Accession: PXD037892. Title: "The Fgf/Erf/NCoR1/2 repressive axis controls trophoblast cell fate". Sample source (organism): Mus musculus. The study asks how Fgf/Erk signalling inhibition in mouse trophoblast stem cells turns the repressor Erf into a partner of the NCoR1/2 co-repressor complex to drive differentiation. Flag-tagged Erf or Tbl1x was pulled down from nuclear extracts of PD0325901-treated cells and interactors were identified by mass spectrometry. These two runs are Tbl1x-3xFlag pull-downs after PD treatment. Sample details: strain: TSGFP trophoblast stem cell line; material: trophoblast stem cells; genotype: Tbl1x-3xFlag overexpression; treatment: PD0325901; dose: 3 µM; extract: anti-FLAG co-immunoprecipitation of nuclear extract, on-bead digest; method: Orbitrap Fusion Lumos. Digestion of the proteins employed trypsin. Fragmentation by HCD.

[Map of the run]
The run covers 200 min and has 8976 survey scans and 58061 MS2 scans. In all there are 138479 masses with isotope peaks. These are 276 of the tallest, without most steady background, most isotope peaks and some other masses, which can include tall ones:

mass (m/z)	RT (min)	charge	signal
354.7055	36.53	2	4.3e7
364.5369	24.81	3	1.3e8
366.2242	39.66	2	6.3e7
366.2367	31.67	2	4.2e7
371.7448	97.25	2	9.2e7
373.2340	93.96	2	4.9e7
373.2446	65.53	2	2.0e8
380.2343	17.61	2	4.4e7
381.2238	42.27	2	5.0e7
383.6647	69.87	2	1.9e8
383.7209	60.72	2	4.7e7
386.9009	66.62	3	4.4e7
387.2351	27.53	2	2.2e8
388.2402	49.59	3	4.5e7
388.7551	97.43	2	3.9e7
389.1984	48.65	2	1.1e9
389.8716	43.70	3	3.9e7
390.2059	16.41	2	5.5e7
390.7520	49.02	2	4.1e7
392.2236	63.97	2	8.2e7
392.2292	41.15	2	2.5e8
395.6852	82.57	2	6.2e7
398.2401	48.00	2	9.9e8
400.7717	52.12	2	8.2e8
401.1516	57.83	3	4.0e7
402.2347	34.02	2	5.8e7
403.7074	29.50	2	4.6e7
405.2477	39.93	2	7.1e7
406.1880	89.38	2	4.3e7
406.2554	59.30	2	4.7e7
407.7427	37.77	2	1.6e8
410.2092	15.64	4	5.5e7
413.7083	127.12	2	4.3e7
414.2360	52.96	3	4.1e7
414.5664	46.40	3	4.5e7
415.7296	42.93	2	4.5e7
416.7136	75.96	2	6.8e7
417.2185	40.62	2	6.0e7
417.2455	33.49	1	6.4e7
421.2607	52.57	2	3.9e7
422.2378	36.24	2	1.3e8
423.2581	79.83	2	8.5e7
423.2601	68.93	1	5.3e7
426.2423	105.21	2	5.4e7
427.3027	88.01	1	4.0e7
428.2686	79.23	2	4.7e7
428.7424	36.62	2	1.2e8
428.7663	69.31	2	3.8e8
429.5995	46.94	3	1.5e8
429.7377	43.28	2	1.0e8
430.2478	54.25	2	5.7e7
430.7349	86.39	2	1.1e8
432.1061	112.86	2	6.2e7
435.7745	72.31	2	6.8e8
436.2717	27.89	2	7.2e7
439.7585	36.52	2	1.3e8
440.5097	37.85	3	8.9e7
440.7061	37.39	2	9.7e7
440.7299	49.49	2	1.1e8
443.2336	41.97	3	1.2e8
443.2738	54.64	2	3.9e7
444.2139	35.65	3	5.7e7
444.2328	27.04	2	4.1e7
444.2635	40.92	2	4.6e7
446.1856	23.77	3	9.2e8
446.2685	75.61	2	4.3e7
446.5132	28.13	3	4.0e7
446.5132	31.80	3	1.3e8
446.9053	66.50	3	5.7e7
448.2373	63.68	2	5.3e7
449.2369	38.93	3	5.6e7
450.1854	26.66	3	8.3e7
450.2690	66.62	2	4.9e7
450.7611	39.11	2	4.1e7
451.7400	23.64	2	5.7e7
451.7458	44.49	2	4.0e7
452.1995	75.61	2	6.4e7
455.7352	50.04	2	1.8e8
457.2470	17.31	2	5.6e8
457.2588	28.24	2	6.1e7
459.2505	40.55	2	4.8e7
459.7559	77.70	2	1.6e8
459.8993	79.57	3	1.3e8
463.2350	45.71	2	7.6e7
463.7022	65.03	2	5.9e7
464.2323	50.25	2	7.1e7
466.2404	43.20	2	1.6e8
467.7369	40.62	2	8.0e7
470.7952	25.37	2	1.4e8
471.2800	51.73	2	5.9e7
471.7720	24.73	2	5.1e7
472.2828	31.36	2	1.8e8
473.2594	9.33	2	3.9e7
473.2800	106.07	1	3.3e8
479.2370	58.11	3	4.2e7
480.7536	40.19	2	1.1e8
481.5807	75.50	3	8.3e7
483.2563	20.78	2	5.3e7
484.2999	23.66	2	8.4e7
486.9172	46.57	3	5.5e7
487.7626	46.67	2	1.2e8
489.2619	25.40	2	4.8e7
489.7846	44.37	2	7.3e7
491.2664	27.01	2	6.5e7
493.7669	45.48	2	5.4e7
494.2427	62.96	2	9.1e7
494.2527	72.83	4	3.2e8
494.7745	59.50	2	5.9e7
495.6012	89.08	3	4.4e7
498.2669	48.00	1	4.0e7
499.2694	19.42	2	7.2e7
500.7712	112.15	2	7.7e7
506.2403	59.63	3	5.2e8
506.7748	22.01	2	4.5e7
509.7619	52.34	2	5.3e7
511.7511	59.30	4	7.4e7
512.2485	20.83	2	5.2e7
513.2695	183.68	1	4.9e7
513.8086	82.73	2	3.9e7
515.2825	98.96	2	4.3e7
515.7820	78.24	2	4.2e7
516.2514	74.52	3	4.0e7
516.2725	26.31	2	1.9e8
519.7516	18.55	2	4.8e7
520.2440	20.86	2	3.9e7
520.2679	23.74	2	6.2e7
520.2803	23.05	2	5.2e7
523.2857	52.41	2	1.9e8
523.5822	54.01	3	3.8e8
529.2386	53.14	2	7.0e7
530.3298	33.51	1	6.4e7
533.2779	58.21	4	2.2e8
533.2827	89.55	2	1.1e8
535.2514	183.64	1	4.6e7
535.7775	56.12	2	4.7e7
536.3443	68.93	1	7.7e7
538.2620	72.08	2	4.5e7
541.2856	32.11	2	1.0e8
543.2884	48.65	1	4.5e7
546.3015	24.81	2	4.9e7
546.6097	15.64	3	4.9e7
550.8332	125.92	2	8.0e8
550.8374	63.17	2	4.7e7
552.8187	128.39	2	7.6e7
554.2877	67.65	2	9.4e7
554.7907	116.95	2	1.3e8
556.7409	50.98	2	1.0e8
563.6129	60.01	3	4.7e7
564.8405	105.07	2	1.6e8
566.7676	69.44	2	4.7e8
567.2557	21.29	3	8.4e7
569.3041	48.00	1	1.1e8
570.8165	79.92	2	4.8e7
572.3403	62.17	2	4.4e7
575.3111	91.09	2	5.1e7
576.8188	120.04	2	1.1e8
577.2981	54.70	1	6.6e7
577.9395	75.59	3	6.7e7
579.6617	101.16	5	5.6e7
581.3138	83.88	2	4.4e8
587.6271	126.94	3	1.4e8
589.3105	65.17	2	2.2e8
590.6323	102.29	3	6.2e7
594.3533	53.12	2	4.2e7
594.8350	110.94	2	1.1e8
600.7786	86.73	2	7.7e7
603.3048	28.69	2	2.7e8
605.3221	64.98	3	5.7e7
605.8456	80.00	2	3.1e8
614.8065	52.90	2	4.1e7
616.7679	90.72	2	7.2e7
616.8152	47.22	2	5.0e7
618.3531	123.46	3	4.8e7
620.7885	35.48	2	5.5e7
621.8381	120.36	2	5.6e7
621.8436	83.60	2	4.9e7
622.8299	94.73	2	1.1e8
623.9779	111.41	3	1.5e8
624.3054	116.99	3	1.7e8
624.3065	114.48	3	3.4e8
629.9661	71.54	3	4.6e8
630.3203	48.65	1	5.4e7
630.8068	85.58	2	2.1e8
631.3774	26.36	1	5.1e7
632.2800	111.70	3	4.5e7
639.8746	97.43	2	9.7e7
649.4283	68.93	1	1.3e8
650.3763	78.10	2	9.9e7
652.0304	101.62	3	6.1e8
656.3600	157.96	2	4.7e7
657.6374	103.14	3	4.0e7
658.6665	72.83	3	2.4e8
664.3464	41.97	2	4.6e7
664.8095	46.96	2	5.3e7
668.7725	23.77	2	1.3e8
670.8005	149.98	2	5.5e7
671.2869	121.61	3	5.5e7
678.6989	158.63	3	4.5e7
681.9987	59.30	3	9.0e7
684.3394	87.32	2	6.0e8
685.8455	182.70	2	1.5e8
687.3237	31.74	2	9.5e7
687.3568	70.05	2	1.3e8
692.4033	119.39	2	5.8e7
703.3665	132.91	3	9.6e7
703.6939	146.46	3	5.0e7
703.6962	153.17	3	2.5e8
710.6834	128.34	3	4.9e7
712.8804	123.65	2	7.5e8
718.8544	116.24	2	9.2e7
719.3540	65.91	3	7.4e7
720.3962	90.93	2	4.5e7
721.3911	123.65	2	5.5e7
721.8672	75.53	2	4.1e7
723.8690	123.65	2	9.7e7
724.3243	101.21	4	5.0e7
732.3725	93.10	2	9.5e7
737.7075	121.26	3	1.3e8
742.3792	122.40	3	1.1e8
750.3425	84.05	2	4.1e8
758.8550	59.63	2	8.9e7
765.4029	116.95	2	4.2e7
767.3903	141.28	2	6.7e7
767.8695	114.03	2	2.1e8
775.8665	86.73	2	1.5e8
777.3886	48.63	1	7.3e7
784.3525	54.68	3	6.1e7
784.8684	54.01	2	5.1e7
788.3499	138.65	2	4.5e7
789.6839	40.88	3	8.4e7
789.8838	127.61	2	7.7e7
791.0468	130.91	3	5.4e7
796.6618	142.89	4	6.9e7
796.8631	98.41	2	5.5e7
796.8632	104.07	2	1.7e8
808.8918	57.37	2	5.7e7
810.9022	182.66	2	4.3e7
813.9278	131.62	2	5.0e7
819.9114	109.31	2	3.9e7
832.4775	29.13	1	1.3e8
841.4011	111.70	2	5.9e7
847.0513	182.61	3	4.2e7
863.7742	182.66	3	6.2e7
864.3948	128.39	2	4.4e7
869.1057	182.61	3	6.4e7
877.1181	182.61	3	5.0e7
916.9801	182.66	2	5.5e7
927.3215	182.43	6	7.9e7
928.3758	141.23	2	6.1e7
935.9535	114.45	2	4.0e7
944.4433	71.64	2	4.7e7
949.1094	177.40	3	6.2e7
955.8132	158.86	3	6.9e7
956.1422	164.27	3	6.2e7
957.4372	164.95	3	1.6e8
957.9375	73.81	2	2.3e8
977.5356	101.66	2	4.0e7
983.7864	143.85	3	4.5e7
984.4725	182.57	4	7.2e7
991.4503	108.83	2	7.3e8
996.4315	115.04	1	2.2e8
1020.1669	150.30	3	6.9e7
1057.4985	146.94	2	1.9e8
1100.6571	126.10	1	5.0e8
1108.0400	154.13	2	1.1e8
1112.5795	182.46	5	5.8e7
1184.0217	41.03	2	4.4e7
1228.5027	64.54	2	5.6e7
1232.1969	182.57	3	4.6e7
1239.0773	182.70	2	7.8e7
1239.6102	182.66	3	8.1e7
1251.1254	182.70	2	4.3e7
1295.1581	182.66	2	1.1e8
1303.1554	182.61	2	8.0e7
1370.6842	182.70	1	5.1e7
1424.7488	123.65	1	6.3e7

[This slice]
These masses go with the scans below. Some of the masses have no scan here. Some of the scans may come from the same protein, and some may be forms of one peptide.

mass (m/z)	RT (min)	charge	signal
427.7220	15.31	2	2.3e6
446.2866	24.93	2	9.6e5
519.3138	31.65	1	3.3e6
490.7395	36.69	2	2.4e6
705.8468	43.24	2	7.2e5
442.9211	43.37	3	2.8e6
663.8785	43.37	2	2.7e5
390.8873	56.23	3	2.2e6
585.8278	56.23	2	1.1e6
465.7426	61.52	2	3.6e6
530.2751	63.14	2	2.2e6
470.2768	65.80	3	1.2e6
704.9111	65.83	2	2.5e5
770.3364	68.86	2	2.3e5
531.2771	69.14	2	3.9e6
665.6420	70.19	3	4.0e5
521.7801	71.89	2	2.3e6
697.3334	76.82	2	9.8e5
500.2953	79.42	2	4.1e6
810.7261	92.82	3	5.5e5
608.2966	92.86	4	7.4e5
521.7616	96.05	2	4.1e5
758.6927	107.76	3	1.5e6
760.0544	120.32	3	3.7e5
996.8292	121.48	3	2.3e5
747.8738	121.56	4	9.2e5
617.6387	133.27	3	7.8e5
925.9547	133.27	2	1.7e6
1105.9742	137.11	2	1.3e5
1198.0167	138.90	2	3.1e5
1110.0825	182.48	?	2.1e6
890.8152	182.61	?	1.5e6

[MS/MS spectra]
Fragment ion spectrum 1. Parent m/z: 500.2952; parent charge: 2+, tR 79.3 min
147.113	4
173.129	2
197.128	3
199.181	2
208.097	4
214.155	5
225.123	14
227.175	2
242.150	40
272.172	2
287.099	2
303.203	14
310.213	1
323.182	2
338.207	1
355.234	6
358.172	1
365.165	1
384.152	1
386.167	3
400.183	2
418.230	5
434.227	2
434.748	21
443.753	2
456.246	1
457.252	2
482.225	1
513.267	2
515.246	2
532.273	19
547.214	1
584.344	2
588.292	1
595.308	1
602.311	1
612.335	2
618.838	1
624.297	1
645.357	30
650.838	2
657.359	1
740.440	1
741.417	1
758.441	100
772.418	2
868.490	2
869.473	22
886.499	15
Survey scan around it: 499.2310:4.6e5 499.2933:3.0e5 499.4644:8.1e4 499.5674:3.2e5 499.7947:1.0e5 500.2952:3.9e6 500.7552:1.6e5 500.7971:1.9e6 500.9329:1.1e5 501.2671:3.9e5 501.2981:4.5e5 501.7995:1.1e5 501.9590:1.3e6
Fragment annotation:
147.113  y(1)
303.203  y(3)
418.230  y(4)
532.273  y(5)
645.357  y(6)
323.182  y(6)++
758.441  y(7)
886.499  y(8)
443.753  y(8)++
242.150  b(2)
355.234  b(3)
515.246  y(5)-NH3
741.417  y(7)-NH3
868.490  y(8)-H2O
869.473  y(8)-NH3
434.748  y(8)-H2O++
225.123  b(2)-NH3
338.207  b(3)-NH3
214.155  a(2)
199.181  int. LI-CO
227.175  int. LI
287.099  int. NDG
386.167  int. NDGV
400.183  int. INDG
456.246  int. LIND
Top candidate: IQLINDGVK
Probability correct: 99%

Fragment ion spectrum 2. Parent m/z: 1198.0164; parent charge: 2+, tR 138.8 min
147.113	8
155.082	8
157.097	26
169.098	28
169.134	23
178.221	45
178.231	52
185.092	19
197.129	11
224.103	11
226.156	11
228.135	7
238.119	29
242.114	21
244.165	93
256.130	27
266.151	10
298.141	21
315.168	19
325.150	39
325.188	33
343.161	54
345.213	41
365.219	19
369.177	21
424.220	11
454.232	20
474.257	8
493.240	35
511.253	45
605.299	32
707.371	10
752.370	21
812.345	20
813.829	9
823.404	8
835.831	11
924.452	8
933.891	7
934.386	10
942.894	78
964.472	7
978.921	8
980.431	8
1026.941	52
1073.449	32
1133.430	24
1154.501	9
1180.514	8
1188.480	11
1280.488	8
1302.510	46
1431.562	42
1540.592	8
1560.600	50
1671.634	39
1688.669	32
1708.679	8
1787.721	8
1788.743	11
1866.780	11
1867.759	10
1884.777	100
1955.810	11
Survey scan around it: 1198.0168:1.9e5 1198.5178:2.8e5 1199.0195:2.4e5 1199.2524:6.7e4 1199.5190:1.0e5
Fragment annotation:
147.113  y(1)
244.165  y(2)
345.213  y(3)
474.257  y(4)
605.299  y(5)
752.370  y(6)
823.404  y(7)
924.452  y(8)
1073.449  y(9)
1188.480  y(10)
1302.510  y(11)
1431.562  y(12)
1560.600  y(13)
1688.669  y(14)
1787.721  y(15)
1884.777  y(16)
942.894  y(16)++
1955.810  y(17)
1026.941  y(18)++
1154.501  y(21)++
185.092  b(2)
242.114  b(3)
343.161  b(4)
511.253  b(6)
707.371  b(8)
964.472  b(10)
226.156  y(2)-H2O
1671.634  y(14)-NH3
835.831  y(14)-H2O++
1866.780  y(16)-H2O
1867.759  y(16)-NH3
933.891  y(16)-H2O++
934.386  y(16)-NH3++
224.103  b(3)-H2O
325.150  b(4)-H2O
493.240  b(6)-H2O
157.097  a(2)
315.168  a(4)
155.082  int. PG
169.098  int. PA
169.134  int. PV-CO
197.129  int. PV
228.135  int. VQ
238.119  int. PGT-H2O
256.130  int. PGT
266.151  int. PAP
325.188  int. PVQ
365.219  int. PAPV
424.220  int. PGTPA
454.232  int. PVQE
Top candidate: SPGTPAPVQEENDC[+45.9877]TAFMETPK
Probability correct: 99%

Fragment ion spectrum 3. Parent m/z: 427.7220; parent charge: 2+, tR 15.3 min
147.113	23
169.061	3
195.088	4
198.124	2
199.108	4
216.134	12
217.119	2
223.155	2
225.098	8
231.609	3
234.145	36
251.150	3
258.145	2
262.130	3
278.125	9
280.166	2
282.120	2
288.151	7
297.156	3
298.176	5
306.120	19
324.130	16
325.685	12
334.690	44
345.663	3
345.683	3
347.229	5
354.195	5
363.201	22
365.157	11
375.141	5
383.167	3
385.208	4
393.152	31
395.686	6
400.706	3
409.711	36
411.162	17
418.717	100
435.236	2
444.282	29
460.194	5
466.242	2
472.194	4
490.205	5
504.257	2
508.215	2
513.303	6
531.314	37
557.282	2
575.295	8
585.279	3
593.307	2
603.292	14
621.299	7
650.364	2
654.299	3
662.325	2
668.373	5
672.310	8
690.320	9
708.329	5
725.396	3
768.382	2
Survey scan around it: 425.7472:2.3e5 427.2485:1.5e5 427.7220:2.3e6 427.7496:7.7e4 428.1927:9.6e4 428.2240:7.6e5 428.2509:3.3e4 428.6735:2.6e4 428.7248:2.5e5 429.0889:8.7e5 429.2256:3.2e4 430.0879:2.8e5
Fragment annotation:
147.113  y(1)
234.145  y(2)
347.229  y(3)
444.282  y(4)
531.314  y(5)
668.373  y(6)
334.690  y(6)++
725.396  y(7)
363.201  y(7)++
324.130  b(3)
411.162  b(4)
508.215  b(5)
621.299  b(6)
708.329  b(7)
216.134  y(2)-H2O
217.119  y(2)-NH3
513.303  y(5)-H2O
650.364  y(6)-H2O
325.685  y(6)-H2O++
354.195  y(7)-H2O++
169.061  b(2)-H2O
306.120  b(3)-H2O
393.152  b(4)-H2O
490.205  b(5)-H2O
603.292  b(6)-H2O
690.320  b(7)-H2O
345.663  b(7)-H2O++
383.167  a(4)
593.307  a(6)
418.717  p-H2O++
195.088  int. GH
225.098  int. HS
280.166  int. SPL-H2O
282.120  int. GHS
298.176  int. SPL
385.208  int. SPLS
435.236  int. HSPL
Top candidate: EGHSPLSK
Probability correct: 99%

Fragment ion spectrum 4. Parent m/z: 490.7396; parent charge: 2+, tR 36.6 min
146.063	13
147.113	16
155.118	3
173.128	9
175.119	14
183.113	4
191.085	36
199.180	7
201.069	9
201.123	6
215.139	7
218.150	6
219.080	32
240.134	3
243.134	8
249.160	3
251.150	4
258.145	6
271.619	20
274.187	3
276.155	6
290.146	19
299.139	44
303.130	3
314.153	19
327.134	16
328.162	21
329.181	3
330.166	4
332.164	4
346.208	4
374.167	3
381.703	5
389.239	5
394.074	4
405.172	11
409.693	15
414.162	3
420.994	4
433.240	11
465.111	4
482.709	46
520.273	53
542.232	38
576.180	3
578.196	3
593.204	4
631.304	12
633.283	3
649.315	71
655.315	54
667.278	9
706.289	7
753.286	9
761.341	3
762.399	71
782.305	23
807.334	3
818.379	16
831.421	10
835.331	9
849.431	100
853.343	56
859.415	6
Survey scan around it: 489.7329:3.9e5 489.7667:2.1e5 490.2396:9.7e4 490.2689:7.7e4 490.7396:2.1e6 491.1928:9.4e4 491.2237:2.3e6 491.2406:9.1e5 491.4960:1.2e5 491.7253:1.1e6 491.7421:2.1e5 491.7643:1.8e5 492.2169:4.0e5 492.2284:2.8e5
Fragment annotation:
147.113  y(1)
218.150  y(2)
346.208  y(3)
433.240  y(4)
520.273  y(5)
649.315  y(6)
762.399  y(7)
381.703  y(7)++
849.431  y(8)
219.080  b(2)
332.164  b(3)
201.123  y(2)-NH3
329.181  y(3)-NH3
631.304  y(6)-H2O
831.421  y(8)-H2O
201.069  b(2)-H2O
314.153  b(3)-H2O
191.085  a(2)
215.139  int. LE-CO
243.134  int. LE
303.130  int. SSQ
330.166  int. SLE
374.167  int. SSQA
Top candidate: MSLESSQAK
Probability correct: 99%

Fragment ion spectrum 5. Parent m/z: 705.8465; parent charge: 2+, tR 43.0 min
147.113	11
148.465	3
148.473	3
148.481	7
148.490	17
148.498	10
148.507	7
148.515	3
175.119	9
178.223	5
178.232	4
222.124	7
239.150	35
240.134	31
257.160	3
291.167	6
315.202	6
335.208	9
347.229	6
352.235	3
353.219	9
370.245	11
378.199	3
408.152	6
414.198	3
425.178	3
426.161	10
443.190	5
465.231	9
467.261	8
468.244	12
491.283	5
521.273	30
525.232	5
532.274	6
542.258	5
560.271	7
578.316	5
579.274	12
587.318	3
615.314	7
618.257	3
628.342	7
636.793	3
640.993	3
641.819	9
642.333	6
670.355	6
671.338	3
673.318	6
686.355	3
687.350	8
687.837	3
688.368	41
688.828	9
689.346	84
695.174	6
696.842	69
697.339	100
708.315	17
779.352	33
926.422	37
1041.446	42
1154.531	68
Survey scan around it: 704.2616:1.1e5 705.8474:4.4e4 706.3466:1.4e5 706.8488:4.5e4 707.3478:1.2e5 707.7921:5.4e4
Fragment annotation:
147.113  y(1)
291.167  y(3)
378.199  y(4)
465.231  y(5)
579.274  y(6)
708.315  y(7)
779.352  y(8)
926.422  y(9)
1041.446  y(10)
1154.531  y(11)
641.819  y(12)++
257.160  b(2)
370.245  b(3)
239.150  b(2)-H2O
240.134  b(2)-NH3
352.235  b(3)-H2O
353.219  b(3)-NH3
467.261  b(4)-H2O
468.244  b(4)-NH3
615.314  b(5)-NH3
686.355  b(6)-NH3
696.842  p-H2O++
697.339  p-NH3++
Top candidate: QKLDFAENSSGSK
Probability correct: 99%

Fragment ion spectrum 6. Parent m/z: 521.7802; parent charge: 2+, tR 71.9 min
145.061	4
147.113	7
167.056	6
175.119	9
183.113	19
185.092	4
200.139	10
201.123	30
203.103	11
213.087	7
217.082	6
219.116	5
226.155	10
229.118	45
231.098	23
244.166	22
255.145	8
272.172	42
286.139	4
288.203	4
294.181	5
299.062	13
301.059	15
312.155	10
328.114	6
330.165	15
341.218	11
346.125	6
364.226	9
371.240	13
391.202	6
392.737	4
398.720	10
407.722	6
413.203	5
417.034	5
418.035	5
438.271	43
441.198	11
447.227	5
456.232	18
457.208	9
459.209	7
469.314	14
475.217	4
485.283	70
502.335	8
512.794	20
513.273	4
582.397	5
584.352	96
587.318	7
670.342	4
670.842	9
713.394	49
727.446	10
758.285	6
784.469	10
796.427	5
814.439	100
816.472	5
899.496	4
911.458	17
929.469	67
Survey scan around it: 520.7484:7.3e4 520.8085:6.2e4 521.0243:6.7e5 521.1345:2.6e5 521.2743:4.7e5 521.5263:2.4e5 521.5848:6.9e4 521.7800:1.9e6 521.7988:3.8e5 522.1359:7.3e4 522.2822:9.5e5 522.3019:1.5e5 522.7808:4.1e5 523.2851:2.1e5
Fragment annotation:
175.119  y(1)
272.172  y(2)
371.240  y(3)
485.283  y(4)
584.352  y(5)
713.394  y(6)
814.439  y(7)
407.722  y(7)++
929.469  y(8)
229.118  b(2)
330.165  b(3)
459.209  b(4)
255.145  y(2)-NH3
796.427  y(7)-H2O
398.720  y(7)-H2O++
911.458  y(8)-H2O
456.232  y(8)-H2O++
312.155  b(3)-H2O
441.198  b(4)-H2O
201.123  a(2)
203.103  int. TE-CO
213.087  int. TE-H2O
217.082  int. DT
231.098  int. TE
328.114  int. DTE-H2O
346.125  int. DTE
Top candidate: LDTEVNVPR
Probability correct: 99%

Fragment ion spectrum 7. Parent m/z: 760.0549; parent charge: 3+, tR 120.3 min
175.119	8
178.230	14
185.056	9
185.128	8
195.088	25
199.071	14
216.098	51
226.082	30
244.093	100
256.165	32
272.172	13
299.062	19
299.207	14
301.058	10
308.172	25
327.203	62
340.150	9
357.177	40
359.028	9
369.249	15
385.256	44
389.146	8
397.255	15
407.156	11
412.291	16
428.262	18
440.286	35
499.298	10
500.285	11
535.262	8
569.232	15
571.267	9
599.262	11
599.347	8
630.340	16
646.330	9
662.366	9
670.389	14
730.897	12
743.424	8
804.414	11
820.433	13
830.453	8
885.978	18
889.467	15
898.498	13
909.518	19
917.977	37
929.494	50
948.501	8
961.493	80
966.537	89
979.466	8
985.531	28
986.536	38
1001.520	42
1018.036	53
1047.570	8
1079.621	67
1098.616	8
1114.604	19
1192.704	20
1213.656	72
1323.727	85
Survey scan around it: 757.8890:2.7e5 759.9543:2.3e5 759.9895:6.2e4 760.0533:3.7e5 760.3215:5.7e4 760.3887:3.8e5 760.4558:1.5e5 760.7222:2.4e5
Fragment annotation:
175.119  y(1)
272.172  y(2)
385.256  y(3)
500.285  y(4)
599.347  y(5)
898.498  y(8)
985.531  y(9)
1098.616  y(10)
1323.727  y(12)
662.366  y(12)++
730.897  y(13)++
804.414  y(14)++
889.467  y(16)++
917.977  y(17)++
961.493  y(18)++
1018.036  y(19)++
244.093  b(2)
357.177  b(3)
885.978  y(17)-CH4SO++
929.494  y(18)-CH4SO++
226.082  b(2)-H2O
340.150  b(3)-NH3
216.098  a(2)
Top candidate: NELSGGIM[+15.9949]HPQISGEIVDLPR
Probability correct: 99%

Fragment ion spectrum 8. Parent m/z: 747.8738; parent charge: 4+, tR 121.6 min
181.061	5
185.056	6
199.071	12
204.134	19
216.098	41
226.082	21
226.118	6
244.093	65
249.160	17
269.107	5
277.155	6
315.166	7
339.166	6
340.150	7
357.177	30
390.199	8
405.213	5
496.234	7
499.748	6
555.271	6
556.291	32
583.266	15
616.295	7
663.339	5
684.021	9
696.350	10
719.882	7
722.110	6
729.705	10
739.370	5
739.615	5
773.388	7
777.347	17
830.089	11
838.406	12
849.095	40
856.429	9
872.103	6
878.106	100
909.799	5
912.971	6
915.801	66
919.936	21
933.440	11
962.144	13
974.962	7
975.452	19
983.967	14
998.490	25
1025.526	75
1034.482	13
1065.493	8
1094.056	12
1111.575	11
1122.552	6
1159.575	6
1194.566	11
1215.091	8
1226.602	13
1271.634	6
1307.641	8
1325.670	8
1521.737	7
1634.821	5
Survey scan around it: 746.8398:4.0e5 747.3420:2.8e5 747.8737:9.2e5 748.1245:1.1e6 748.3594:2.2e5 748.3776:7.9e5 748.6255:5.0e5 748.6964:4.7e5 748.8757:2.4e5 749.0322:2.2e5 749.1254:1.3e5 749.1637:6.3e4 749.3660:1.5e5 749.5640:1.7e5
Relative to scan 7, this peptide measures about 710.32 Da heavier. Recurring here: scan 7's b(2) and b(3). Shifted by that mass, divided by the ion's charge: that scan's y(14)++ to 1159.575 (y(21)++ here).
Fragment annotation:
204.134  y(2)
390.199  y(4)
616.295  y(6)
998.490  y(9)
499.748  y(9)++
1111.575  y(10)
556.291  y(10)++
1226.602  y(11)
1325.670  y(12)
663.339  y(12)++
719.882  y(13)++
856.429  y(16)++
912.971  y(17)++
1025.526  y(19)++
684.021  y(19)+++
1094.056  y(20)++
729.705  y(20)+++
1159.575  y(21)++
773.388  y(21)+++
830.089  y(23)+++
849.095  y(24)+++
878.106  y(25)+++
915.801  y(26)+++
244.093  b(2)
357.177  b(3)
315.166  y(3)-H2O
226.082  b(2)-H2O
339.166  b(3)-H2O
340.150  b(3)-NH3
216.098  a(2)
226.118  int. PQ
269.107  int. MH
Top candidate: NELSGGIMHPQISGEIVDLPREPEGEGK
Probability correct: 99%
Probably co-isolated: LYQYYLDHLTGVGNSTEGGR (3+), giving b(2) 277.155, b(3) 405.213, y(8) 777.347, y(10) 933.440, y(11) 1034.482

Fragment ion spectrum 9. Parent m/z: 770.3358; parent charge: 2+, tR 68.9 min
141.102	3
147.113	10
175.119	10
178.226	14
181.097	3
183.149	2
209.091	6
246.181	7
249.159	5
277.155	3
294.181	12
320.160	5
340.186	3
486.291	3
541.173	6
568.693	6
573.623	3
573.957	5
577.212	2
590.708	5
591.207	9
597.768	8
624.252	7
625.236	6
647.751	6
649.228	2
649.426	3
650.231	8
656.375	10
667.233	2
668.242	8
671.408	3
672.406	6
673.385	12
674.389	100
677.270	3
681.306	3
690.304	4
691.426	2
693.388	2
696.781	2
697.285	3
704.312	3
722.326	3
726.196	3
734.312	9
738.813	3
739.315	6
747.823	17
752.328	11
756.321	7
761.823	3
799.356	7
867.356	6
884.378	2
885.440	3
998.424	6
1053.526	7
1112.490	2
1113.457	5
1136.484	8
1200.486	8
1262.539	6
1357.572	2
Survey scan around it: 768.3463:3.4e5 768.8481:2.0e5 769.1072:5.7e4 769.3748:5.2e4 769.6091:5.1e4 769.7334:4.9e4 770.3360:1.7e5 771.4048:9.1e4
Fragment annotation:
147.113  y(1)
294.181  y(2)
756.321  y(6)
884.378  y(7)
998.424  y(8)
1113.457  y(9)
1200.486  y(10)
340.186  b(3)
277.155  y(2)-NH3
867.356  y(7)-NH3
1136.484  y(10)-CH4SO
209.091  b(2)-H2O
761.823  p-NH3++
Top candidate: EPISDNQGM[+15.9949]EEFK
Probability correct: 99%

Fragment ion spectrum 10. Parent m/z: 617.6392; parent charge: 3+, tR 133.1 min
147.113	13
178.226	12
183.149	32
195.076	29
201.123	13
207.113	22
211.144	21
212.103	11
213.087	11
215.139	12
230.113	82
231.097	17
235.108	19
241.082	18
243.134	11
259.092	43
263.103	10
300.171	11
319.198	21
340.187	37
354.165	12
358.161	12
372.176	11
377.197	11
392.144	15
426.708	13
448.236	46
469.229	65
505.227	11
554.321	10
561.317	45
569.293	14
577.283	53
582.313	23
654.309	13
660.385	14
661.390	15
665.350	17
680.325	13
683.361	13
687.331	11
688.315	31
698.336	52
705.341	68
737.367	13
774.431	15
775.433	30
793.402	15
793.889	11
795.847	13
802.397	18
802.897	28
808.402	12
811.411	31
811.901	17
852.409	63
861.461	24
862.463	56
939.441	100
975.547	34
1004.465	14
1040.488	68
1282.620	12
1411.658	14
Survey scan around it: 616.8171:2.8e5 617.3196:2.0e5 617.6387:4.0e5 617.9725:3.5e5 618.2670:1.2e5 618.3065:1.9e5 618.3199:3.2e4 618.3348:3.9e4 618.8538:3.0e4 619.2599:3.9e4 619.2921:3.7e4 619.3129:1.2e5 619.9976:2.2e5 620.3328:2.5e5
Fragment annotation:
147.113  y(1)
319.198  y(3)
448.236  y(4)
577.283  y(5)
705.341  y(6)
852.409  y(7)
426.708  y(7)++
939.441  y(8)
1040.488  y(9)
1282.620  y(11)
1411.658  y(12)
230.113  b(2)
569.293  b(5)
698.336  b(6)
201.123  y(2)-NH3
687.331  y(6)-H2O
688.315  y(6)-NH3
802.397  y(14)-H2O++
212.103  b(2)-H2O
213.087  b(2)-NH3
680.325  b(6)-H2O
793.402  b(7)-H2O
183.149  int. PL-CO
207.113  int. SF-CO
211.144  int. PL
215.139  int. LT
231.097  int. ET
235.108  int. SF
243.134  int. LE
340.187  int. PLE
469.229  int. PLEE
582.313  int. PLEEL
683.361  int. PLEELT
802.897  y(14)-H2O++ M+1
Top candidate: TQPLEELTSFQEETAK
Probability correct: 99%
Probably co-isolated: EELSNVLAAMR (2+), giving b(2) 259.092, b(3) 372.176, y(3) 377.197, y(5) 561.317, y(6) 660.385, y(7) 774.431, y(8) 861.461

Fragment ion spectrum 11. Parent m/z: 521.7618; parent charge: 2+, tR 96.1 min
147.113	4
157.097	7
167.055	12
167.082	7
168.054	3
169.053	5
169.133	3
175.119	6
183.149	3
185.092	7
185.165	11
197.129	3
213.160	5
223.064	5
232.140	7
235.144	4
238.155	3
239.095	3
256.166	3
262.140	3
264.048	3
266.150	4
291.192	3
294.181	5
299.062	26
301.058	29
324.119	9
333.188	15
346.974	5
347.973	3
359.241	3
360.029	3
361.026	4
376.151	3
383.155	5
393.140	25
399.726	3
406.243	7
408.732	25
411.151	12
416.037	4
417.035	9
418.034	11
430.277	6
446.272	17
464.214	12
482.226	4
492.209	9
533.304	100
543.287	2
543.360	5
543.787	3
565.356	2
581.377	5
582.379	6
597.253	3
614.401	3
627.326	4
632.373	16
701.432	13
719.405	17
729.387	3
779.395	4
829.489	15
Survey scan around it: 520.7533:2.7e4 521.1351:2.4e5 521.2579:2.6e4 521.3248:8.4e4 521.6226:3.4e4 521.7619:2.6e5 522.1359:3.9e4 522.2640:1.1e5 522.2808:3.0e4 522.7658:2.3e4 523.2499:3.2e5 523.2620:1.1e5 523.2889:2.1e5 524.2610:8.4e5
Fragment annotation:
175.119  y(1)
232.140  y(2)
333.188  y(3)
446.272  y(4)
533.304  y(5)
632.373  y(6)
719.405  y(7)
408.732  y(8)++
324.119  b(3)
411.151  b(4)
597.253  b(6)
399.726  y(8)-H2O++
393.140  b(4)-H2O
492.209  b(5)-H2O
383.155  a(4)
157.097  int. PS-CO
167.082  int. PS-H2O
185.092  int. PS
Top candidate: [-17.0265]-QDPSVSLTGR
Probability correct: 99%

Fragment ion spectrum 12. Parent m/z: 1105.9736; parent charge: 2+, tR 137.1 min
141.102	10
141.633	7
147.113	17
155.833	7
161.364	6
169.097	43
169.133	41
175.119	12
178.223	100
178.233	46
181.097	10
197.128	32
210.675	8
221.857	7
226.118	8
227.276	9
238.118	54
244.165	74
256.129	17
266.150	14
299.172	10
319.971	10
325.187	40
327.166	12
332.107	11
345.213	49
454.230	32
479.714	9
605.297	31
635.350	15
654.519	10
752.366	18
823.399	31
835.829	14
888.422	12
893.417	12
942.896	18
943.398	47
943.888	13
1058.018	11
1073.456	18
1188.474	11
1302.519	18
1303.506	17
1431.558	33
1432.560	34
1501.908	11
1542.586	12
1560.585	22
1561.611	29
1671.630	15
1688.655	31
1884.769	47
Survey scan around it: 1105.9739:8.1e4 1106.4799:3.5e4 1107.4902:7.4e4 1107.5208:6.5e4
Against scan 2, the neutral mass is about 184.09 Da lighter. Recurring here: that scan's y(9), y(10), y(11), y(12), y(13), y(14), y(16) and y(16)++. Moved by the same mass: scan 2's b(6) to 327.166 (b(4) here).
Fragment annotation:
147.113  y(1)
244.165  y(2)
345.213  y(3)
605.297  y(5)
752.366  y(6)
823.399  y(7)
1073.456  y(9)
1188.474  y(10)
1302.519  y(11)
1431.558  y(12)
1560.585  y(13)
1688.655  y(14)
1884.769  y(16)
942.896  y(16)++
256.129  b(3)
327.166  b(4)
1542.586  y(13)-H2O
1671.630  y(14)-NH3
835.829  y(14)-H2O++
238.118  b(3)-H2O
299.172  a(4)
141.102  int. PA-CO
169.097  int. PA
169.133  int. PV-CO
197.128  int. PV
266.150  int. PAP
325.187  int. PVQ
454.230  int. PVQE
1432.560  y(12) M+1
Top candidate: GTPAPVQEENDC[+45.9877]TAFMETPK
Probability correct: 99%

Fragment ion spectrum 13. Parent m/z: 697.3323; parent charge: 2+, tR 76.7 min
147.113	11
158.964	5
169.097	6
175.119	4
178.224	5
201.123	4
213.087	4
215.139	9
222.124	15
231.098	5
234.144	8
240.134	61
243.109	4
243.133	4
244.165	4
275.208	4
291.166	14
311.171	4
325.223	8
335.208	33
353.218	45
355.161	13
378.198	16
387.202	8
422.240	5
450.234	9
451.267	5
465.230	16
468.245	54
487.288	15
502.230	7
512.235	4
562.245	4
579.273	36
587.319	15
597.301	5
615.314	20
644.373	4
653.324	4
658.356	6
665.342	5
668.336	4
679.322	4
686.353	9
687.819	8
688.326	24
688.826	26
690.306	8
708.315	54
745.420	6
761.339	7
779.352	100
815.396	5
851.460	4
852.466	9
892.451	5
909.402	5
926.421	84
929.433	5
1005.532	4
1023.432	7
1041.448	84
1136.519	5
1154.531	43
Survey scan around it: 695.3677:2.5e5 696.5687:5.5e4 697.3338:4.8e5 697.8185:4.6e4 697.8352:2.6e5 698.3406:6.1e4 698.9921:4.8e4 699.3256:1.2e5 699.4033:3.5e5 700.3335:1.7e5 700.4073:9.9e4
Relative to scan 5, this peptide measures about 17.03 Da lighter. Shared peaks include scan 5's y(4), y(5), y(6), y(7), y(8), y(9), y(10) and y(11). Shifted by that mass: that scan's b(2) to 240.134, b(3) to 353.218.
Fragment annotation:
147.113  y(1)
234.144  y(2)
291.166  y(3)
378.198  y(4)
465.230  y(5)
579.273  y(6)
708.315  y(7)
779.352  y(8)
926.421  y(9)
1041.448  y(10)
1154.531  y(11)
240.134  b(2)
353.218  b(3)
468.245  b(4)
615.314  b(5)
686.353  b(6)
815.396  b(7)
929.433  b(8)
562.245  y(6)-NH3
690.306  y(7)-H2O
761.339  y(8)-H2O
909.402  y(9)-NH3
1023.432  y(10)-H2O
1136.519  y(11)-H2O
222.124  b(2)-H2O
335.208  b(3)-H2O
450.234  b(4)-H2O
597.301  b(5)-H2O
668.336  b(6)-H2O
325.223  a(3)
587.319  a(5)
658.356  a(6)
688.326  p-H2O++
688.826  p-NH3++
Top candidate: [-17.0265]-QKLDFAENSSGSK
Probability correct: 99%

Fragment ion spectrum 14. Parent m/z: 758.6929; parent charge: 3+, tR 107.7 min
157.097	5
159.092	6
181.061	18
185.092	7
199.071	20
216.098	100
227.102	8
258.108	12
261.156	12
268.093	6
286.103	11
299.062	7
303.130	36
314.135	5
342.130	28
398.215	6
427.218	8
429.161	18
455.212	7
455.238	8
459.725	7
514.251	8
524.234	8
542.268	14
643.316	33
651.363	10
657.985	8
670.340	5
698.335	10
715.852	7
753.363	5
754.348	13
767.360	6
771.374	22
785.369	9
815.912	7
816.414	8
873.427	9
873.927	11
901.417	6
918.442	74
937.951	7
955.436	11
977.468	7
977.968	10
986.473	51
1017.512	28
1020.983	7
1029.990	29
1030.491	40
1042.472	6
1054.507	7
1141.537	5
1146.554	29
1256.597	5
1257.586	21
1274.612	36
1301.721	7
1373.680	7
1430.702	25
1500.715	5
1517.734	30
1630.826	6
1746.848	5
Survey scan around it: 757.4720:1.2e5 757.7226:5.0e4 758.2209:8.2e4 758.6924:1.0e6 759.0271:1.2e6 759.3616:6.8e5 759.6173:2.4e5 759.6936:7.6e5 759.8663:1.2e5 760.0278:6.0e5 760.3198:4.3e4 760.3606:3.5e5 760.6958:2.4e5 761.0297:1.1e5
Fragment annotation:
261.156  y(2)
398.215  y(3)
455.238  y(4)
542.268  y(5)
643.316  y(6)
771.374  y(7)
918.442  y(8)
459.725  y(8)++
1017.512  y(9)
1146.554  y(10)
1274.612  y(11)
1373.680  y(12)
1430.702  y(13)
715.852  y(13)++
1517.734  y(14)
1630.826  y(15)
815.912  y(15)++
873.427  y(16)++
937.951  y(17)++
986.473  y(18)++
657.985  y(18)+++
1029.990  y(19)++
216.098  b(2)
303.130  b(3)
753.363  y(7)-H2O
754.348  y(7)-NH3
901.417  y(8)-NH3
1256.597  y(11)-H2O
1257.586  y(11)-NH3
1500.715  y(14)-NH3
977.468  y(18)-H2O++
977.968  y(18)-NH3++
1020.983  y(19)-H2O++
199.071  b(2)-NH3
286.103  b(3)-NH3
157.097  int. GV
185.092  int. SP
227.102  int. PE
258.108  int. QE
314.135  int. SPE
342.130  int. PED
429.161  int. SPED
455.212  int. PEDL
816.414  y(15)++ M+1
873.927  y(16)++ M+1
1030.491  y(19)++ M+1
Top candidate: SQSPEDLSGVQEVFQTSGHNK
Probability correct: 99%

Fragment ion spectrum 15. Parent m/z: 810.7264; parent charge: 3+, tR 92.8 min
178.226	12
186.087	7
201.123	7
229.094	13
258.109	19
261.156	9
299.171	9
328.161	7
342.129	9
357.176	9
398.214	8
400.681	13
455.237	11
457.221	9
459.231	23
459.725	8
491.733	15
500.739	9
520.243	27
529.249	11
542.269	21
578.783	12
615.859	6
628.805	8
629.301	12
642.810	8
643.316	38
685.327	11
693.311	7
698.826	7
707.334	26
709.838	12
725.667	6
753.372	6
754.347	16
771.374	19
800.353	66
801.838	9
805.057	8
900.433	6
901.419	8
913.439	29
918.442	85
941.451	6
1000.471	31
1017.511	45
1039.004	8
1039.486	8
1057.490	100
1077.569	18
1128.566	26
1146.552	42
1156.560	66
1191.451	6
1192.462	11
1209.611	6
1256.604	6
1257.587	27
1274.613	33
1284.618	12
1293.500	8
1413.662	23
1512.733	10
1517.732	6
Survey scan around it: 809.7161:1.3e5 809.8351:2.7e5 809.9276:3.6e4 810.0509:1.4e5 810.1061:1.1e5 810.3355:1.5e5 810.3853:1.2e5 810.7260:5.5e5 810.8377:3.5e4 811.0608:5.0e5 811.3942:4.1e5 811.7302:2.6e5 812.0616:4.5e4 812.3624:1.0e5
Against scan 14, the neutral mass is about 156.10 Da heavier. The peaks in common include scan 14's y(6), y(7), y(8), y(8)++, y(9), y(10), y(11) and y(14). Shifted by that mass: that scan's b(3) to 459.231 (b(4) here).
Fragment annotation:
261.156  y(2)
398.214  y(3)
455.237  y(4)
542.269  y(5)
643.316  y(6)
771.374  y(7)
918.442  y(8)
459.725  y(8)++
1017.511  y(9)
1146.552  y(10)
1274.613  y(11)
1517.732  y(14)
459.231  b(4)
685.327  b(6)
800.353  b(7)
400.681  b(7)++
913.439  b(8)
457.221  b(8)++
1000.471  b(9)
500.739  b(9)++
1057.490  b(10)
529.249  b(10)++
1156.560  b(11)
578.783  b(11)++
1284.618  b(12)
642.810  b(12)++
1413.662  b(13)
707.334  b(13)++
1512.733  b(14)
754.347  y(7)-NH3
900.433  y(8)-H2O
901.419  y(8)-NH3
1256.604  y(11)-H2O
1257.587  y(11)-NH3
628.805  y(11)-H2O++
629.301  y(11)-NH3++
491.733  b(9)-H2O++
1039.486  b(10)-H2O
520.243  b(10)-H2O++
698.826  b(13)-NH3++
1128.566  a(11)
805.057  p-NH3+++
201.123  int. LS
258.109  int. QE
342.129  int. PED
357.176  int. VQE
Top candidate: RSQSPEDLSGVQEVFQTSGHNK
Probability correct: 99%

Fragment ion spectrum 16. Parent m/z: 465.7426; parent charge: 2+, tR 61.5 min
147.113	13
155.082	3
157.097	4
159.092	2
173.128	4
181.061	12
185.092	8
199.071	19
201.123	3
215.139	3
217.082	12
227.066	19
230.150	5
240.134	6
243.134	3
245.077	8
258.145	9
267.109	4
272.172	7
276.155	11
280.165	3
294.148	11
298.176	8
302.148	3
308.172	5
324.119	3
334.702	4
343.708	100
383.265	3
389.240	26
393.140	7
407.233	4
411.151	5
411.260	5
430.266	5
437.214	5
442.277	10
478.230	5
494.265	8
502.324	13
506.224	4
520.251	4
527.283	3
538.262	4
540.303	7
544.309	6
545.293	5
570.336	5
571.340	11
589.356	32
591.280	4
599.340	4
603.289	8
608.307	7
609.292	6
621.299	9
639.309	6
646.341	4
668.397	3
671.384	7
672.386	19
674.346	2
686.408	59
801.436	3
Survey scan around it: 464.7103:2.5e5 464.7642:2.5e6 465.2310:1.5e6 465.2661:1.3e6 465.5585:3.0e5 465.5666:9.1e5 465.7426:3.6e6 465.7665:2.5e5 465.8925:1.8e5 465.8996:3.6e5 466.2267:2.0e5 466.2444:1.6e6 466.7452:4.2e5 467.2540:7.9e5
Fragment annotation:
147.113  y(1)
276.155  y(2)
389.240  y(3)
502.324  y(4)
589.356  y(5)
686.408  y(6)
343.708  y(6)++
801.436  y(7)
245.077  b(2)
258.145  y(2)-H2O
571.340  y(5)-H2O
668.397  y(6)-H2O
334.702  y(6)-H2O++
227.066  b(2)-H2O
324.119  b(3)-H2O
411.151  b(4)-H2O
217.082  a(2)
157.097  int. PS-CO
173.128  int. SI-CO
185.092  int. PS
201.123  int. SI
215.139  int. LE-CO
243.134  int. LE
280.165  int. PSI-H2O
298.176  int. PSI
411.260  int. PSIL
540.303  int. PSILE
Top candidate: EDPSILEK
Probability correct: 99%

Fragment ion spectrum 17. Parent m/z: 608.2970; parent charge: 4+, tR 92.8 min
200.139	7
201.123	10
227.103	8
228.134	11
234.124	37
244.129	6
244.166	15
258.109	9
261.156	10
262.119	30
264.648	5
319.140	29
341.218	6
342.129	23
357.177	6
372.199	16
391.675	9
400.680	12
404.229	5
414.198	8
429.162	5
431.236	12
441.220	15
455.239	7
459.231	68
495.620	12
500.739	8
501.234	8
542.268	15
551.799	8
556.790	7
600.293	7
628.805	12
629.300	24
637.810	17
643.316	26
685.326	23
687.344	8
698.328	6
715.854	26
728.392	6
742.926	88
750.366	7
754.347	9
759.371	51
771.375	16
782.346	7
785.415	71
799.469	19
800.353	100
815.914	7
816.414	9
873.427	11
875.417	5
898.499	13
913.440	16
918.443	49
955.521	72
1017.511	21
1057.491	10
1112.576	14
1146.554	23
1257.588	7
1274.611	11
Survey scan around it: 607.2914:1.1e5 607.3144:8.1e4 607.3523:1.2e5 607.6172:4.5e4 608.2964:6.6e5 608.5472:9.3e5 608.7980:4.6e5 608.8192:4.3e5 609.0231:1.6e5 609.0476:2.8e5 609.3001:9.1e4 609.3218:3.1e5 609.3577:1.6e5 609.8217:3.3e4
The same neutral mass as scan 15, in a different charge state and at about the same time. Shared peaks include scan 15's y(4), y(5), y(6), y(7), y(8), y(9), y(10) and y(11).
Fragment annotation:
261.156  y(2)
455.239  y(4)
542.268  y(5)
643.316  y(6)
771.375  y(7)
918.443  y(8)
1017.511  y(9)
1146.554  y(10)
1274.611  y(11)
637.810  y(11)++
687.344  y(12)++
715.854  y(13)++
759.371  y(14)++
815.914  y(15)++
873.427  y(16)++
372.199  b(3)
459.231  b(4)
685.326  b(6)
800.353  b(7)
400.680  b(7)++
913.440  b(8)
500.739  b(9)++
1057.491  b(10)
244.129  y(2)-NH3
754.347  y(7)-NH3
1257.588  y(11)-NH3
628.805  y(11)-H2O++
629.300  y(11)-NH3++
750.366  y(14)-H2O++
441.220  b(4)-H2O
782.346  b(7)-H2O
391.675  b(7)-H2O++
698.328  b(13)-H2O++
431.236  a(4)
200.139  int. VQ-CO
201.123  int. LS
227.103  int. PE
228.134  int. VQ
258.109  int. QE
342.129  int. PED
357.177  int. VQE
414.198  int. GVQE
429.162  int. SPED
816.414  y(15)++ M+1
Top candidate: RSQSPEDLSGVQEVFQTSGHNK
Probability correct: 99%

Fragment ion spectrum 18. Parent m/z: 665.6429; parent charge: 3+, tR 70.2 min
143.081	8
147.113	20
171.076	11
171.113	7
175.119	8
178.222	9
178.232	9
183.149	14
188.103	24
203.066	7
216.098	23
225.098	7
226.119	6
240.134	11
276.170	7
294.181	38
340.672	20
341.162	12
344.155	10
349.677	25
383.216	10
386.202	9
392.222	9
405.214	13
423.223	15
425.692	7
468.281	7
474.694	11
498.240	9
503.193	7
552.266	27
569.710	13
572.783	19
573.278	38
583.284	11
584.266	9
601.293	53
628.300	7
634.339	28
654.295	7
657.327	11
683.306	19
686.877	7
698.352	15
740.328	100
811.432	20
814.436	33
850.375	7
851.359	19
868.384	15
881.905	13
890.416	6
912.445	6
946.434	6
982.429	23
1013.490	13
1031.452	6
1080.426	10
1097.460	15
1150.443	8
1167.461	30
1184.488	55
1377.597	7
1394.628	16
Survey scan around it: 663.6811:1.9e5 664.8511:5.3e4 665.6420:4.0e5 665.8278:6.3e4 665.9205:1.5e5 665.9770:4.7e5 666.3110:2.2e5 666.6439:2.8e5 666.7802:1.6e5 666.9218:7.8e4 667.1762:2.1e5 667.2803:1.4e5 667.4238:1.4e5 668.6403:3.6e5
Fragment annotation:
147.113  y(1)
294.181  y(2)
423.223  y(3)
552.266  y(4)
683.306  y(5)
740.328  y(6)
868.384  y(7)
982.429  y(8)
1097.460  y(9)
1184.488  y(10)
1394.628  y(12)
890.416  y(15)++
216.098  b(2)
344.155  b(3)
601.293  b(5)
698.352  b(6)
349.677  b(6)++
811.432  b(7)
1013.490  b(9)
628.300  b(11)++
276.170  y(2)-H2O
405.214  y(3)-H2O
850.375  y(7)-H2O
425.692  y(7)-H2O++
1080.426  y(9)-NH3
1167.461  y(10)-NH3
1377.597  y(12)-NH3
881.905  y(15)-NH3++
583.284  b(5)-H2O
584.266  b(5)-NH3
340.672  b(6)-H2O++
341.162  b(6)-NH3++
498.240  b(9)-H2O++
188.103  a(2)
203.066  int. SD
386.202  int. QKE
468.281  int. KEPI
Top candidate: NTQKEPISDNQGMEEFK
Probability correct: 99%

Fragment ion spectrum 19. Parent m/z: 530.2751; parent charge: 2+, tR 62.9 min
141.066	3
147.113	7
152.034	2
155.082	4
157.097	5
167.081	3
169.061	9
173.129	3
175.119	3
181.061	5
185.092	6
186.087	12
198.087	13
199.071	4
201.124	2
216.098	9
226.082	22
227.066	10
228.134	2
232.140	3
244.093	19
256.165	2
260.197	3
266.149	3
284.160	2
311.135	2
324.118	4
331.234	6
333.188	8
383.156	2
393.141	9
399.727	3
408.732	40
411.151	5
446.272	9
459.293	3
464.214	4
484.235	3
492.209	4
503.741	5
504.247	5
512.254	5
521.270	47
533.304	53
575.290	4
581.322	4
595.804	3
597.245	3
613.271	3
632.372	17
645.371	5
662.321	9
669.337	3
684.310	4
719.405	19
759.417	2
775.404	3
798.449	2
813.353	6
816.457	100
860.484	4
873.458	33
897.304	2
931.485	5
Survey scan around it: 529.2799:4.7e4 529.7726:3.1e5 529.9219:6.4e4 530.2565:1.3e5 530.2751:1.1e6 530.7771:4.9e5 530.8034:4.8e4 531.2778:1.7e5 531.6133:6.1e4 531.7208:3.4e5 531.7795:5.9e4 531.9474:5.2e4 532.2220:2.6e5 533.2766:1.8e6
Relative to scan 11, this peptide measures about 17.03 Da heavier. The peaks in common include that scan's y(1), y(2), y(3), y(4), y(5), y(6), y(7) and y(8)++.
Fragment annotation:
175.119  y(1)
232.140  y(2)
333.188  y(3)
446.272  y(4)
533.304  y(5)
632.372  y(6)
719.405  y(7)
816.457  y(8)
408.732  y(8)++
931.485  y(9)
244.093  b(2)
798.449  y(8)-H2O
399.727  y(8)-H2O++
226.082  b(2)-H2O
227.066  b(2)-NH3
324.118  b(3)-NH3
411.151  b(4)-NH3
597.245  b(6)-NH3
216.098  a(2)
521.270  p-H2O++
157.097  int. PS-CO
167.081  int. PS-H2O
173.129  int. SL-CO
185.092  int. PS
201.124  int. SL
266.149  int. PSV-H2O
284.160  int. PSV
Top candidate: QDPSVSLTGR
Probability correct: 99%

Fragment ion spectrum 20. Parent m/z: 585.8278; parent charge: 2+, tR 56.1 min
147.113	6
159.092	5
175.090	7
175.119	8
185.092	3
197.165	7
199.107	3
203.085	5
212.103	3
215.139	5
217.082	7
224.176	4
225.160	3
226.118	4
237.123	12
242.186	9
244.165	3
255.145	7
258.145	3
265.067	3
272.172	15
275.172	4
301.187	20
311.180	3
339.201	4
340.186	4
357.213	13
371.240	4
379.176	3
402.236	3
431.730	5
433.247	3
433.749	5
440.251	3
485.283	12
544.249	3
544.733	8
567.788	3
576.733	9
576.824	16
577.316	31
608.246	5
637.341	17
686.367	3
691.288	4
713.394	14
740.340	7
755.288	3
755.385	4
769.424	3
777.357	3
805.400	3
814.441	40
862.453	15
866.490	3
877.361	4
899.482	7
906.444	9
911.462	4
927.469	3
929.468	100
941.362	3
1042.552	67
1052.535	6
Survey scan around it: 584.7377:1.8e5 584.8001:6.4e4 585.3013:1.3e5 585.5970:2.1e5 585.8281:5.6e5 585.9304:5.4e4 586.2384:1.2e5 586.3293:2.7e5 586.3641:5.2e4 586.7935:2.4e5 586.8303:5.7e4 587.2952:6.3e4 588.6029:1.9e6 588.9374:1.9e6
Against scan 6, the neutral mass is about 128.10 Da heavier. Recurring here: that scan's y(1), y(2), y(3), y(4), y(6), y(7) and y(8). Shifted by that mass: that scan's b(2) to 357.213 (b(3) here).
Fragment annotation:
175.119  y(1)
272.172  y(2)
371.240  y(3)
485.283  y(4)
713.394  y(6)
814.441  y(7)
929.468  y(8)
1042.552  y(9)
242.186  b(2)
357.213  b(3)
686.367  b(6)
899.482  b(8)
255.145  y(2)-NH3
911.462  y(8)-H2O
224.176  b(2)-H2O
225.160  b(2)-NH3
339.201  b(3)-H2O
340.186  b(3)-NH3
440.251  b(4)-H2O
576.824  p-H2O++
577.316  p-NH3++
217.082  int. DT
Top candidate: KLDTEVNVPR
Probability correct: 99%

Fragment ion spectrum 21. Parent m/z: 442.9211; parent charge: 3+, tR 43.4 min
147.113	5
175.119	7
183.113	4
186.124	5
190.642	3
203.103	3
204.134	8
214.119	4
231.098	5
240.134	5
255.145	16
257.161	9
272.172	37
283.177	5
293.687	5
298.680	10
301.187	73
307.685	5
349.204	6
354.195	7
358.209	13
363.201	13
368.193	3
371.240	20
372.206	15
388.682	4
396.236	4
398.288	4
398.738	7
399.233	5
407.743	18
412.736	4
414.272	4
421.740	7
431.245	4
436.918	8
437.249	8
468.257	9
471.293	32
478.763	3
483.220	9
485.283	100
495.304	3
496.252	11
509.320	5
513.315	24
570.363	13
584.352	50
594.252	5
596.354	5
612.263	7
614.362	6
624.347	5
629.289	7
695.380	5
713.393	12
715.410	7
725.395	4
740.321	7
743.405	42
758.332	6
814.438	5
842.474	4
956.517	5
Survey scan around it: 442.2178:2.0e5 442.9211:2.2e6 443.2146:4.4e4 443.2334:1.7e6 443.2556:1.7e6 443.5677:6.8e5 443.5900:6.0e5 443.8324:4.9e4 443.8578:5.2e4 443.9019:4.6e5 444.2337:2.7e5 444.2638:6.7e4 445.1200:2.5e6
Relative to scan 20, the neutral mass is about 156.10 Da heavier. Shared peaks include scan 20's y(1), y(2), y(3), y(4), y(6) and y(7). Moved by the same mass: scan 20's b(2) to 398.288 (b(3) here), b(3) to 513.315 (b(4) here), b(6) to 842.474 (b(7) here).
Fragment annotation:
175.119  y(1)
272.172  y(2)
371.240  y(3)
186.124  y(3)++
485.283  y(4)
584.352  y(5)
713.393  y(6)
814.438  y(7)
398.288  b(3)
513.315  b(4)
257.161  b(4)++
614.362  b(5)
307.685  b(5)++
743.405  b(6)
372.206  b(6)++
842.474  b(7)
421.740  b(7)++
956.517  b(8)
478.763  b(8)++
255.145  y(2)-NH3
468.257  y(4)-NH3
695.380  y(6)-H2O
190.642  b(3)-H2O++
495.304  b(4)-H2O
596.354  b(5)-H2O
298.680  b(5)-H2O++
725.395  b(6)-H2O
363.201  b(6)-H2O++
412.736  b(7)-H2O++
715.410  a(6)
436.918  p-H2O+++
437.249  p-NH3+++
203.103  int. TE-CO
214.119  int. VN
231.098  int. TE
Top candidate: RKLDTEVNVPR
Probability correct: 99%

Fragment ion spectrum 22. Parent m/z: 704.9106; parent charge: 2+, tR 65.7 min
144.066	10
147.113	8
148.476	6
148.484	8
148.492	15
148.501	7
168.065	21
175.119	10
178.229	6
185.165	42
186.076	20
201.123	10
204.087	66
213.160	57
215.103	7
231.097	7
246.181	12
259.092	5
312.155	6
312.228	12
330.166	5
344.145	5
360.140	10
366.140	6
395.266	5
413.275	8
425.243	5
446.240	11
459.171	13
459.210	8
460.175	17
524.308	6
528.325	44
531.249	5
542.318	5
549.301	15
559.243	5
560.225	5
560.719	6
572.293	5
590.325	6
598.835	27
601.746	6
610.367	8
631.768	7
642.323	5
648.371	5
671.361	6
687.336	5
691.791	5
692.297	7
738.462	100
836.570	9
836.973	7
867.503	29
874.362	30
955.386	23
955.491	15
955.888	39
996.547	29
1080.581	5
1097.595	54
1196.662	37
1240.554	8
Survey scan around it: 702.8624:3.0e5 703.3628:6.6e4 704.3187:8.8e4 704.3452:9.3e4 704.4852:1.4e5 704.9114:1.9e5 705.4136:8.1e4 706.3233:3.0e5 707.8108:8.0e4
Fragment annotation:
147.113  y(1)
528.325  y(4)
738.462  y(6)
867.503  y(7)
996.547  y(8)
1097.595  y(9)
549.301  y(9)++
1196.662  y(10)
598.835  y(10)++
648.371  y(11)++
213.160  b(2)
312.228  b(3)
413.275  b(4)
542.318  b(5)
671.361  b(6)
590.325  y(10)-NH3++
395.266  b(4)-H2O
524.308  b(5)-H2O
185.165  a(2)
201.123  int. VT
231.097  int. TE
259.092  int. EE
312.155  int. VTE-H2O
330.166  int. VTE
360.140  int. TEE
459.210  int. VTEE
Top candidate: LVVTEEPIPQRK
Probability correct: 99%

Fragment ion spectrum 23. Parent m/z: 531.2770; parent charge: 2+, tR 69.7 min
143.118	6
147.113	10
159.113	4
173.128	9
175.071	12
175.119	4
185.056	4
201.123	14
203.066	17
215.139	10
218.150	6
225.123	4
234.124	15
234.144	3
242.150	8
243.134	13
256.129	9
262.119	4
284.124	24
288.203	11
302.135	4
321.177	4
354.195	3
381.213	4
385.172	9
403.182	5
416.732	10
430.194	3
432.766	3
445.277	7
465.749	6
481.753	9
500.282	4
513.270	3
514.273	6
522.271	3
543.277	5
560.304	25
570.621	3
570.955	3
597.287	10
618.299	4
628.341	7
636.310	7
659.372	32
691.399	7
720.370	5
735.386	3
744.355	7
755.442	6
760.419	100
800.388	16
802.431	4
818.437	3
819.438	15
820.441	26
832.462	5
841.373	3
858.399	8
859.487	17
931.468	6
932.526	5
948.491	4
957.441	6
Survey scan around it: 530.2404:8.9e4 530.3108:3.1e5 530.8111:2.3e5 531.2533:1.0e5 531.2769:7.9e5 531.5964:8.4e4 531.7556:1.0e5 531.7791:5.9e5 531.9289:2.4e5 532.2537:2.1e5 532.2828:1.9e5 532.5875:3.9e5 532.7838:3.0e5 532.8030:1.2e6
Fragment annotation:
147.113  y(1)
218.150  y(2)
445.277  y(4)
560.304  y(5)
659.372  y(6)
760.419  y(7)
859.487  y(8)
203.066  b(2)
302.135  b(3)
403.182  b(4)
201.123  y(2)-NH3
543.277  y(5)-NH3
185.056  b(2)-H2O
284.124  b(3)-H2O
385.172  b(4)-H2O
175.071  a(2)
522.271  p-H2O++
430.194  int. TVDN
Top candidate: DSVTVDNLAK
Probability correct: 99%

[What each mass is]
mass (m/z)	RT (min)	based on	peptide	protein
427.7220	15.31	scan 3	EGHSPLSK	Mki67
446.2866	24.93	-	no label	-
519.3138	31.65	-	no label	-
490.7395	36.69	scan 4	MSLESSQAK	Mki67
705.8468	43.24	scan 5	QKLDFAENSSGSK	Mki67
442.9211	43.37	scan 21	RKLDTEVNVPR	Mki67
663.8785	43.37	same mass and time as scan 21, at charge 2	RKLDTEVNVPR	Mki67
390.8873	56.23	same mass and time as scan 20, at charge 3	KLDTEVNVPR	Mki67
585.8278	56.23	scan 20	KLDTEVNVPR	Mki67
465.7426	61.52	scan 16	EDPSILEK	Mki67
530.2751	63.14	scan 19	QDPSVSLTGR	Mki67
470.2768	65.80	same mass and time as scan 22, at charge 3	LVVTEEPIPQRK	Mki67
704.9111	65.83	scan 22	LVVTEEPIPQRK	Mki67
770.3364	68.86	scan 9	EPISDNQGM[+15.9949]EEFK	Mki67
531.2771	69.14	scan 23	DSVTVDNLAK	Mki67
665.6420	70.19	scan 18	NTQKEPISDNQGMEEFK	Mki67
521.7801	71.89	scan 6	LDTEVNVPR	Mki67
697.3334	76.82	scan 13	[-17.0265]-QKLDFAENSSGSK	Mki67
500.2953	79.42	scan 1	IQLINDGVK	Mki67
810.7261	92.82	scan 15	RSQSPEDLSGVQEVFQTSGHNK	Mki67
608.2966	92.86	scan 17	RSQSPEDLSGVQEVFQTSGHNK	Mki67
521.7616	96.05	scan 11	[-17.0265]-QDPSVSLTGR	Mki67
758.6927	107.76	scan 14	SQSPEDLSGVQEVFQTSGHNK	Mki67
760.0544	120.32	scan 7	NELSGGIM[+15.9949]HPQISGEIVDLPR	Mki67
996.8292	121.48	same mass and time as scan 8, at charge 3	NELSGGIMHPQISGEIVDLPREPEGEGK	Mki67
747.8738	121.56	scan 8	NELSGGIMHPQISGEIVDLPREPEGEGK	Mki67
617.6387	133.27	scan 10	TQPLEELTSFQEETAK	Mki67
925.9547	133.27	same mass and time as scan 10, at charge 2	TQPLEELTSFQEETAK	Mki67
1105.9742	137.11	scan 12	GTPAPVQEENDC[+45.9877]TAFMETPK	Mki67
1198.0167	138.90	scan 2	SPGTPAPVQEENDC[+45.9877]TAFMETPK	Mki67
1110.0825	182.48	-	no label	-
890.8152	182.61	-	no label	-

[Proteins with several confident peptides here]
- Scans 1, 2, 3, 4, 5, 6, 7, 8, 9, 10, 11, 12, 13, 14, 15, 16, 17, 18, 19, 20, 21, 22 and 23: 20 peptides of Proliferation marker protein Ki-67 (Mki67, E9PVX6). These scans cover residues 2092-2099, 2103-2124, 2178-2186, 2246-2258, 2330-2337, 2389-2420, 2452-2479, 2490-2500, 2564-2575, 2585-2601, 2608-2617, 2628-2643 and 2667-2675 of its 3177 residues.